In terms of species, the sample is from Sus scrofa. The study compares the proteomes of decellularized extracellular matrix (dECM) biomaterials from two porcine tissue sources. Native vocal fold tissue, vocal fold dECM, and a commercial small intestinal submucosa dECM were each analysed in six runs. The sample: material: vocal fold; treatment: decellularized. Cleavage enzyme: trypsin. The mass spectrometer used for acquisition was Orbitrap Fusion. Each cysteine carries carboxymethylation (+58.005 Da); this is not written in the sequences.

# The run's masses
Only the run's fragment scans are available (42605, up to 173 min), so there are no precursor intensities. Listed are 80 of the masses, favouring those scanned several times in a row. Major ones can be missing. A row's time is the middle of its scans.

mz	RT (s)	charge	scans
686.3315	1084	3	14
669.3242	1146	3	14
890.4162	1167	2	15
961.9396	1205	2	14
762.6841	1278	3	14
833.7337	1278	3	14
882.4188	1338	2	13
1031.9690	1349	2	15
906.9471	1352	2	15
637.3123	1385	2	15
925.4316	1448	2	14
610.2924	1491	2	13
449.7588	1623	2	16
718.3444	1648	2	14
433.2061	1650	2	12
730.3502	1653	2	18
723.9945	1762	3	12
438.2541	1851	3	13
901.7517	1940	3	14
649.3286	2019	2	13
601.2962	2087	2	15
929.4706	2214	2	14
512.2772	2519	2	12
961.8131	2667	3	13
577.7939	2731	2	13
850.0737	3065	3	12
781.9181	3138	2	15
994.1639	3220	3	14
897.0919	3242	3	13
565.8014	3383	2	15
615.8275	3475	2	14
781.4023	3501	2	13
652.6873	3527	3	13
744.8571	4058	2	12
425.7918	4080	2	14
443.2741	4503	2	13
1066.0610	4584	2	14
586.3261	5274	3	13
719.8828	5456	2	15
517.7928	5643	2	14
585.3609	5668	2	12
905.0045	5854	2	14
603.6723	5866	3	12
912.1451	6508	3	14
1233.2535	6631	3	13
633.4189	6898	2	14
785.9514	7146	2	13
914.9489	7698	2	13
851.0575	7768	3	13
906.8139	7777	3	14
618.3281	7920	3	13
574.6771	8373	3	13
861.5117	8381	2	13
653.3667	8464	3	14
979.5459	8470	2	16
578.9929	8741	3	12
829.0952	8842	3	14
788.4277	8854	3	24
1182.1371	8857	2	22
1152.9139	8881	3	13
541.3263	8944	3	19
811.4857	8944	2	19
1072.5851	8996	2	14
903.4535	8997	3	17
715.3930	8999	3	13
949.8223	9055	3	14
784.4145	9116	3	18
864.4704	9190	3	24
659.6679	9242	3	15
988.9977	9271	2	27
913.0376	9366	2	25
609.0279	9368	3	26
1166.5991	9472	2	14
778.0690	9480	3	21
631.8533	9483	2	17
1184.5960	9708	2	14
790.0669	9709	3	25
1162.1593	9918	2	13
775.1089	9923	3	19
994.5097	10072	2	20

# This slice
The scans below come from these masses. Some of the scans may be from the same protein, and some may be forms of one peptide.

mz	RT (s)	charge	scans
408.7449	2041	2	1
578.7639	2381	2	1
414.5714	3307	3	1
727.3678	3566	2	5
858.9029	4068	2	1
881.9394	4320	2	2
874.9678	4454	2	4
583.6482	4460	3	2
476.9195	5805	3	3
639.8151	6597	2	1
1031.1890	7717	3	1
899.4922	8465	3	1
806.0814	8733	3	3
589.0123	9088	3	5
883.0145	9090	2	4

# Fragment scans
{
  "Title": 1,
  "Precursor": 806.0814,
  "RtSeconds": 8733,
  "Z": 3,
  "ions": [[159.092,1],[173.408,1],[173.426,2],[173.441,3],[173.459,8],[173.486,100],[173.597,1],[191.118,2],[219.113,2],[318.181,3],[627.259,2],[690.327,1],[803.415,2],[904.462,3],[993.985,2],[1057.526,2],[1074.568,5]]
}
Proposed sequence: AFVIPEAEAEWVGLTLDEAVEK
Certainty: 90%
Source protein: Large ribosomal subunit protein bL28m (A0A480V5G3)
Explained peaks: 690.33 -> y6, 803.42 -> y7, 904.46 -> y8, 1074.57 -> y10, 219.11 -> b2, 318.18 -> b3, 1057.53 -> b10, 191.12 -> a2, 159.09 -> imm(W)

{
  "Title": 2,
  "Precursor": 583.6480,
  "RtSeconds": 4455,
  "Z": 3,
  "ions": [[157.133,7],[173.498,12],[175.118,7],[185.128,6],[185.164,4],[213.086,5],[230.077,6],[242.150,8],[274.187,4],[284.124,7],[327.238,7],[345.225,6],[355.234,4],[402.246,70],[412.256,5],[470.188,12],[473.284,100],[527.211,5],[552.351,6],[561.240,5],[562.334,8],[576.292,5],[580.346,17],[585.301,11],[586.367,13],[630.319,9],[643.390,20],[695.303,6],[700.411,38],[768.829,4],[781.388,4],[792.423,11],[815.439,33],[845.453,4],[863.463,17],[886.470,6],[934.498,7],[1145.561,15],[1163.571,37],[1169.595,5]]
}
Proposed sequence: LAGLGPAPDAADGGLAGAVR
Certainty: 99%
Source protein: Cytoskeleton-associated protein 4 (A0A480YZR2)
Explained peaks: 175.12 -> y1, 274.19 -> y2, 345.23 -> y3, 402.25 -> y4, 473.28 -> y5, 586.37 -> y6, 643.39 -> y7, 700.41 -> y8, 815.44 -> y9, 886.47 -> y10, 1169.60 -> y13, 585.30 -> y13++, 185.13 -> b2, 242.15 -> b3, 355.23 -> b4, 412.26 -> b5, 580.35 -> b7, 792.42 -> b9, 863.46 -> b10, 934.50 -> b11, 1163.57 -> b14, 576.29 -> y13-H2O++, 562.33 -> b7-H2O, 845.45 -> b10-H2O, 1145.56 -> b14-H2O, 157.13 -> a2, 327.24 -> a4, 552.35 -> a7, 213.09 -> internal PD, 230.08 -> internal DGG, 284.12 -> internal APD, 470.19 -> internal PDAAD, 527.21 -> internal PDAADG

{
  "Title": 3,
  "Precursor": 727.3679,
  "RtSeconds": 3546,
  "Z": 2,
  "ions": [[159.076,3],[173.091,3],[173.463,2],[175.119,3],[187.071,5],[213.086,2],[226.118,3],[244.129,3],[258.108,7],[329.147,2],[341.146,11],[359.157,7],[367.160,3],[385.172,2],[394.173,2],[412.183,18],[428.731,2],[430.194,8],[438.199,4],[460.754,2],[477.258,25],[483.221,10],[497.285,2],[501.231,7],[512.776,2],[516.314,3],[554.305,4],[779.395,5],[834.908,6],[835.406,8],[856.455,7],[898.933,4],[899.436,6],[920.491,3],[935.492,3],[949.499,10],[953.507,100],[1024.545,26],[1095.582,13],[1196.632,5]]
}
Proposed sequence: DAATAAPPQDLLDR
Certainty: 99%
Source protein: Cytoskeleton-associated protein 4 (A0A480YZR2)
Explained peaks: 175.12 -> y1, 516.31 -> y4, 856.46 -> y7, 428.73 -> y7++, 953.51 -> y8, 477.26 -> y8++, 1024.55 -> y9, 512.78 -> y9++, 1095.58 -> y10, 1196.63 -> y11, 187.07 -> b2, 258.11 -> b3, 359.16 -> b4, 430.19 -> b5, 501.23 -> b6, 935.49 -> y8-H2O, 341.15 -> b4-H2O, 412.18 -> b5-H2O, 483.22 -> b6-H2O, 159.08 -> a2, 173.09 -> internal AT, 226.12 -> internal PQ, 244.13 -> internal AAT, 438.20 -> internal PPQD

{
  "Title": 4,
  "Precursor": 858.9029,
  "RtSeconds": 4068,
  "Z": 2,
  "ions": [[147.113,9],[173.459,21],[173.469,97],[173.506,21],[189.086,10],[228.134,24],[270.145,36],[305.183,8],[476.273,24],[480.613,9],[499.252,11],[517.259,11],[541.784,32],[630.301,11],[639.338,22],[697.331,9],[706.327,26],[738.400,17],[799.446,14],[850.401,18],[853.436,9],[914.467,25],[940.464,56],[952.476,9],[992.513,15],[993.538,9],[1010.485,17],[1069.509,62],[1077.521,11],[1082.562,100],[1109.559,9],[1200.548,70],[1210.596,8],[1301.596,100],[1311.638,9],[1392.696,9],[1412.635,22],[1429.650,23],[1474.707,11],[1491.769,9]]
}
Proposed sequence: STVQTMESDVYTEVK
Certainty: 99%
Source protein: Cytoskeleton-associated protein 4 (A0A480YZR2)
Explained peaks: 147.11 -> y1, 476.27 -> y4, 639.34 -> y5, 738.40 -> y6, 853.44 -> y7, 940.46 -> y8, 1069.51 -> y9, 1200.55 -> y10, 1301.60 -> y11, 1429.65 -> y12, 189.09 -> b2, 517.26 -> b5, 1412.64 -> y12-NH3, 706.33 -> y12-H2O++, 270.15 -> b3-H2O, 499.25 -> b5-H2O, 630.30 -> b6-H2O, 850.40 -> prec-NH3++, 228.13 -> internal VQ

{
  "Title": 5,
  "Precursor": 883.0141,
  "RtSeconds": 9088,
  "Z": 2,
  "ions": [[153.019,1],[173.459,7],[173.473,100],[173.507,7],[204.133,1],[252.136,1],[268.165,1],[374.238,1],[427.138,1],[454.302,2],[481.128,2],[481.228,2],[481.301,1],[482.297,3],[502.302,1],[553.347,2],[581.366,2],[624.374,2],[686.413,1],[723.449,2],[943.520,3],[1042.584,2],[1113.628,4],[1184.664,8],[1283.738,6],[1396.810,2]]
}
Proposed sequence: VPATIVAAVEQALQGLGK
Certainty: 99%
Source protein: Peroxisomal 2,4-dienoyl-CoA reductase [(3E)-enoyl-CoA-producing] (DECR2, A0A8D1FXH8)
Explained peaks: 204.13 -> y2, 374.24 -> y4, 502.30 -> y5, 686.41 -> y7, 943.52 -> y9, 1042.58 -> y10, 1113.63 -> y11, 1184.66 -> y12, 1283.74 -> y13, 1396.81 -> y14, 268.17 -> b3, 482.30 -> b5, 581.37 -> b6, 723.45 -> b8, 454.30 -> a5

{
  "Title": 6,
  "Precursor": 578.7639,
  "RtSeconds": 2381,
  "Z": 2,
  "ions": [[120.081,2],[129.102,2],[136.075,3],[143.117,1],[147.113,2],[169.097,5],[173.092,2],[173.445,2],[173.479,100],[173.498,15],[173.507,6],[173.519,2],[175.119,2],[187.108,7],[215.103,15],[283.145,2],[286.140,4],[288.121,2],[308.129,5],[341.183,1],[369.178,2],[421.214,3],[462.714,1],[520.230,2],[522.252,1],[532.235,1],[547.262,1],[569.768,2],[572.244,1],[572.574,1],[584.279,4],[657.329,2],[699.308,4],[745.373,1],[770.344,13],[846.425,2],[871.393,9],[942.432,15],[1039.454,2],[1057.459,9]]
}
Proposed sequence: VDATADYICK
Certainty: 99%
Source protein: ATP-citrate synthase (ACLY, A0A8D1NP22)
Explained peaks: 147.11 -> y1, 308.13 -> y2, 421.21 -> y3, 584.28 -> y4, 699.31 -> y5, 770.34 -> y6, 871.39 -> y7, 942.43 -> y8, 1057.46 -> y9, 215.10 -> b2, 286.14 -> b3, 129.10 -> y1-H2O, 462.71 -> y8-H2O++, 1039.45 -> y9-H2O, 520.23 -> y9-H2O++, 369.18 -> b4-H2O, 187.11 -> a2, 569.77 -> prec-H2O++, 288.12 -> internal DAT, 136.08 -> imm(Y)

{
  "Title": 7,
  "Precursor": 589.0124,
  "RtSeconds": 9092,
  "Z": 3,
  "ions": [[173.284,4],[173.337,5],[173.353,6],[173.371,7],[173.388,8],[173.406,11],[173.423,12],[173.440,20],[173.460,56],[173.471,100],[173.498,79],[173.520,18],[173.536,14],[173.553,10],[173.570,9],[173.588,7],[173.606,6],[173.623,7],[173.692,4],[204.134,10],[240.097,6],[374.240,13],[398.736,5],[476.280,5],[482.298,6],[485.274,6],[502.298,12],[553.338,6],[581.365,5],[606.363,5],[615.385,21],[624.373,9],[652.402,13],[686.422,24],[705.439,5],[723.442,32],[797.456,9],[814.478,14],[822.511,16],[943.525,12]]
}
Same neutral mass as scan 5, at another charge and at about the same time. Shared peaks include that scan's b5, b6, b8, y2, y4, y5, y7 and y9.
Proposed sequence: VPATIVAAVEQALQGLGK
Certainty: 99%
Source protein: Peroxisomal 2,4-dienoyl-CoA reductase [(3E)-enoyl-CoA-producing] (DECR2, A0A8D1FXH8)
Explained peaks: 204.13 -> y2, 374.24 -> y4, 502.30 -> y5, 615.39 -> y6, 686.42 -> y7, 814.48 -> y8, 943.53 -> y9, 482.30 -> b5, 581.37 -> b6, 652.40 -> b7, 723.44 -> b8, 822.51 -> b9, 485.27 -> y5-NH3, 797.46 -> y8-NH3, 705.44 -> b8-H2O, 553.34 -> internal PATIVA

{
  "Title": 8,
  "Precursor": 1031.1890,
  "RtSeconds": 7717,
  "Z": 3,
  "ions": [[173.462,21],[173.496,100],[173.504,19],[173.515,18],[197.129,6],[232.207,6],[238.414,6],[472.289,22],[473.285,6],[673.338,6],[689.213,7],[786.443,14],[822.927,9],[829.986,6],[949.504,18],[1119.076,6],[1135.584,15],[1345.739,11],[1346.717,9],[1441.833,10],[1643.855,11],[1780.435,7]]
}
Proposed sequence: not identified

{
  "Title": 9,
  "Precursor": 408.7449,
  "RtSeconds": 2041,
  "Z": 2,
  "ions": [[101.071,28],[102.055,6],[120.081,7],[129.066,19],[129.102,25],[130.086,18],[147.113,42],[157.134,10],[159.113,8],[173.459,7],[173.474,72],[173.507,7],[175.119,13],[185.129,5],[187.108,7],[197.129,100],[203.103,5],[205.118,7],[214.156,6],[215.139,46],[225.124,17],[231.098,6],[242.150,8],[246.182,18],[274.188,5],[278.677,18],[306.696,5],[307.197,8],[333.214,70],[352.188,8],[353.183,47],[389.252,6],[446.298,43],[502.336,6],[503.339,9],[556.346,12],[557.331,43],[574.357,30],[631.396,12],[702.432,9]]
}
Proposed sequence: EIQISVK
Certainty: 99%
Source protein: Cytoskeleton-associated protein 4 (A0A480YZR2)
Explained peaks: 147.11 -> y1, 246.18 -> y2, 333.21 -> y3, 446.30 -> y4, 574.36 -> y5, 129.10 -> y1-H2O, 130.09 -> y1-NH3, 556.35 -> y5-H2O, 557.33 -> y5-NH3, 278.68 -> y5-H2O++, 225.12 -> b2-H2O, 353.18 -> b3-H2O, 102.06 -> a1, 215.14 -> a2, 159.11 -> internal SV-CO, 187.11 -> internal SV, 214.16 -> internal IQ-CO, 242.15 -> internal IQ, 101.07 -> imm(Q)

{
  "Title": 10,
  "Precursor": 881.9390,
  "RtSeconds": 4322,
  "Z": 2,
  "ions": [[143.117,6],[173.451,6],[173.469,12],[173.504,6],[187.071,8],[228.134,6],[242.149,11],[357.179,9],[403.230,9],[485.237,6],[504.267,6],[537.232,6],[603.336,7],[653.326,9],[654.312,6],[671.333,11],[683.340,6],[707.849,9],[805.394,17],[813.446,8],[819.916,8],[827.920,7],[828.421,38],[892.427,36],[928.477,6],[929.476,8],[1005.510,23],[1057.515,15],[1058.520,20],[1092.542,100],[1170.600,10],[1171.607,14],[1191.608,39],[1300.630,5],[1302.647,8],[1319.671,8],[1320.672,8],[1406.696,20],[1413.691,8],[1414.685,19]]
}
Proposed sequence: GLGESQVSLSSDVDELK
Certainty: 99%
Source protein: Cytoskeleton-associated protein 4 (A0A480YZR2)
Explained peaks: 504.27 -> y4, 603.34 -> y5, 805.39 -> y7, 892.43 -> y8, 1005.51 -> y9, 1092.54 -> y10, 1191.61 -> y11, 1319.67 -> y12, 1406.70 -> y13, 228.13 -> b3, 357.18 -> b4, 671.33 -> b7, 1302.65 -> y12-NH3, 653.33 -> b7-H2O, 654.31 -> b7-NH3, 143.12 -> a2, 187.07 -> internal GE, 1320.67 -> y12 M+1

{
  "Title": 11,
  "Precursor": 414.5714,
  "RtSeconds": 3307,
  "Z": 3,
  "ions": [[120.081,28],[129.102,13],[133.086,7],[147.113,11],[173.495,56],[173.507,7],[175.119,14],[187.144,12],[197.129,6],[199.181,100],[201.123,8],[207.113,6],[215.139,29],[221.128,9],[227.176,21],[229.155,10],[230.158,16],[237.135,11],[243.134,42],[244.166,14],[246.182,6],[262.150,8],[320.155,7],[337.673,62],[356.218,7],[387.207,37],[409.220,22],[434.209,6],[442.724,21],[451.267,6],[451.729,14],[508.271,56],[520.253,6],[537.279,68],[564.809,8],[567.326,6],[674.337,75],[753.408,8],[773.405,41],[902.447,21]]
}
Proposed sequence: LILEVHQFSR
Certainty: 99%
Source protein: Spectrin beta chain (A0A480YNX2)
Explained peaks: 175.12 -> y1, 262.15 -> y2, 409.22 -> y3, 537.28 -> y4, 674.34 -> y5, 337.67 -> y5++, 773.41 -> y6, 387.21 -> y6++, 902.45 -> y7, 451.73 -> y7++, 508.27 -> y8++, 564.81 -> y9++, 227.18 -> b2, 520.25 -> y4-NH3, 442.72 -> y7-H2O++, 199.18 -> a2, 215.14 -> internal LE-CO, 237.14 -> internal VH, 243.13 -> internal LE, 356.22 -> internal ILE, 120.08 -> imm(F)

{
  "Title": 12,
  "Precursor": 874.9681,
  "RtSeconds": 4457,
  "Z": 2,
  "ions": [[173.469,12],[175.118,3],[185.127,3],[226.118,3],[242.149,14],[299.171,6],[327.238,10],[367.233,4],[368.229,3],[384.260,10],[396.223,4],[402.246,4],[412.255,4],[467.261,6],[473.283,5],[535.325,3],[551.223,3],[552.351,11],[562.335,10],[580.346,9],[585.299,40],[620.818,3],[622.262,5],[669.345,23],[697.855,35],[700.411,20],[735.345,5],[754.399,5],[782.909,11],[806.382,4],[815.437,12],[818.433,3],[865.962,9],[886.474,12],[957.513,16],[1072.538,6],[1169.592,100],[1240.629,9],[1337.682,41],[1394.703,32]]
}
Same neutral mass as scan 2, in a different charge state and at about the same time. The peaks in common include scan 2's y1, y4, y5, y8, y9, y10, y13 and y13++.
Proposed sequence: LAGLGPAPDAADGGLAGAVR
Certainty: 99%
Source protein: Cytoskeleton-associated protein 4 (A0A480YZR2)
Explained peaks: 175.12 -> y1, 402.25 -> y4, 473.28 -> y5, 700.41 -> y8, 815.44 -> y9, 886.47 -> y10, 957.51 -> y11, 1072.54 -> y12, 1169.59 -> y13, 585.30 -> y13++, 1240.63 -> y14, 620.82 -> y14++, 1337.68 -> y15, 669.35 -> y15++, 1394.70 -> y16, 697.86 -> y16++, 754.40 -> y17++, 782.91 -> y18++, 818.43 -> y19++, 185.13 -> b2, 242.15 -> b3, 412.26 -> b5, 580.35 -> b7, 562.34 -> b7-H2O, 384.26 -> a5, 552.35 -> a7, 865.96 -> prec-H2O++, 226.12 -> internal GPA, 299.17 -> internal AGLG

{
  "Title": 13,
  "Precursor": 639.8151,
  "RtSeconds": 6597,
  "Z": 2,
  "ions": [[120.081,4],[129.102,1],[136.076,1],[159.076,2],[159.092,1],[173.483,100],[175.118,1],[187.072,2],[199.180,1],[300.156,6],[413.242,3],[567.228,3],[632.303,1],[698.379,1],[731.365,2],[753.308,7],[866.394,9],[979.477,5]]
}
Proposed sequence: DALLLWCQMK
Certainty: 99%
Source protein: Spectrin beta chain (A0A480YNX2)
Explained peaks: 567.23 -> y4, 753.31 -> y5, 866.39 -> y6, 979.48 -> y7, 187.07 -> b2, 300.16 -> b3, 413.24 -> b4, 129.10 -> y1-H2O, 159.08 -> a2, 159.09 -> imm(W)

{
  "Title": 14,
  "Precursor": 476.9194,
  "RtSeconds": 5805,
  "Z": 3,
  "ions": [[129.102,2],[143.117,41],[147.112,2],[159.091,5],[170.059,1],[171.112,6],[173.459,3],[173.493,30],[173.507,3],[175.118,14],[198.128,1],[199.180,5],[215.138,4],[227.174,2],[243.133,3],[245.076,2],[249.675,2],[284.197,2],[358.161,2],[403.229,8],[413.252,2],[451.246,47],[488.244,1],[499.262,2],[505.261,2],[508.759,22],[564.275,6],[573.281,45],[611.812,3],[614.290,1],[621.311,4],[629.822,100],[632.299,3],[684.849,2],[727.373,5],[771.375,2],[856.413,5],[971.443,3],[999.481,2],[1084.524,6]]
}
Proposed sequence: GLLEDLRNDLDR
Certainty: 99%
Source protein: Cytoskeleton-associated protein 4 (A0A480YZR2)
Explained peaks: 175.12 -> y1, 403.23 -> y3, 632.30 -> y5, 451.25 -> y7++, 508.76 -> y8++, 573.28 -> y9++, 629.82 -> y10++, 171.11 -> b2, 284.20 -> b3, 614.29 -> y5-H2O, 771.38 -> y6-NH3, 999.48 -> y8-NH3, 564.28 -> y9-H2O++, 621.31 -> y10-NH3++, 143.12 -> a2, 199.18 -> internal LL-CO, 215.14 -> internal LE-CO, 227.17 -> internal LL, 243.13 -> internal LE, 245.08 -> internal ED, 358.16 -> internal LED, 499.26 -> internal DLRN

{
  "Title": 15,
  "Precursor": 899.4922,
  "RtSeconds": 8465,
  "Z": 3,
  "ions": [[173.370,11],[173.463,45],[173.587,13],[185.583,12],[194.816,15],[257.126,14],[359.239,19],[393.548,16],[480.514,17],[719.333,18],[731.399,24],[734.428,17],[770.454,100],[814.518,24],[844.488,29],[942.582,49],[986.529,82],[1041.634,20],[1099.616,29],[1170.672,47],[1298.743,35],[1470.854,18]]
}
Proposed sequence: IFVEELLGQLQQQALSEPAVVQTR
Certainty: 60%
Lower-ranked matches: another sequence or form (40%)
Source protein: Large ribosomal subunit protein bL28m (A0A480V5G3), if the peptide is right
Explained peaks: 770.45 -> y7, 986.53 -> y9, 1099.62 -> y10, 731.40 -> b6, 844.49 -> b7, 257.13 -> internal QQ

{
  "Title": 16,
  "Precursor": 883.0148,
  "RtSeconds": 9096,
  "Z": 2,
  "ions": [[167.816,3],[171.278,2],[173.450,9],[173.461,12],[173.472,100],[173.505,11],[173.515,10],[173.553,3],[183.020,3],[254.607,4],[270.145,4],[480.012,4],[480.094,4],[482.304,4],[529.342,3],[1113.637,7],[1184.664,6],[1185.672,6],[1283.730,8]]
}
The same precursor as scan 5 and at about the same time. Recurring here: scan 5's b5, y11, y12 and y13.
Proposed sequence: VPATIVAAVEQALQGLGK
Certainty: 60%
Lower-ranked matches: another sequence or form (40%)
Source protein: Peroxisomal 2,4-dienoyl-CoA reductase [(3E)-enoyl-CoA-producing] (DECR2, A0A8D1FXH8), if the peptide is right
Explained peaks: 1113.64 -> y11, 1184.66 -> y12, 1283.73 -> y13, 482.30 -> b5, 1185.67 -> y12 M+1

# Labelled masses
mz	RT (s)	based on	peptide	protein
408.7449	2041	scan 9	EIQISVK	Cytoskeleton-associated protein 4 (A0A480YZR2)
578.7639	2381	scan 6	VDATADYICK	ACLY
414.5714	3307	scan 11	LILEVHQFSR	Spectrin beta chain (A0A480YNX2)
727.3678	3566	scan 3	DAATAAPPQDLLDR	Cytoskeleton-associated protein 4 (A0A480YZR2)
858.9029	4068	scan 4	STVQTMESDVYTEVK	Cytoskeleton-associated protein 4 (A0A480YZR2)
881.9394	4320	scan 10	GLGESQVSLSSDVDELK	Cytoskeleton-associated protein 4 (A0A480YZR2)
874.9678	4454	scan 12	LAGLGPAPDAADGGLAGAVR	Cytoskeleton-associated protein 4 (A0A480YZR2)
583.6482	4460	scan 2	LAGLGPAPDAADGGLAGAVR	Cytoskeleton-associated protein 4 (A0A480YZR2)
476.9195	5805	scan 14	GLLEDLRNDLDR	Cytoskeleton-associated protein 4 (A0A480YZR2)
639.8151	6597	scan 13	DALLLWCQMK	Spectrin beta chain (A0A480YNX2)
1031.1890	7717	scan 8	unassigned	-
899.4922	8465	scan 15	IFVEELLGQLQQQALSEPAVVQTR (uncertain)	Large ribosomal subunit protein bL28m (A0A480V5G3), if the peptide is right
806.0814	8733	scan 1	AFVIPEAEAEWVGLTLDEAVEK	Large ribosomal subunit protein bL28m (A0A480V5G3)
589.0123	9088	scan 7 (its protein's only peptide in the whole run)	VPATIVAAVEQALQGLGK	DECR2 (rests on one peptide)
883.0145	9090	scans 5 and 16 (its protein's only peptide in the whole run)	VPATIVAAVEQALQGLGK	DECR2 (rests on one peptide)

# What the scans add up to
- Scans 2, 3, 4, 9, 10, 12 and 14: 6 peptides of Cytoskeleton-associated protein 4 (A0A480YZR2). These scans cover residues 286-292, 303-317, 446-482, 509-522 and 569-580 of its 592 residues.
- Scans 11 and 13: 2 peptides of Spectrin beta chain (A0A480YNX2). These scans cover residues 186-195 and 2024-2033 of its 2373 residues.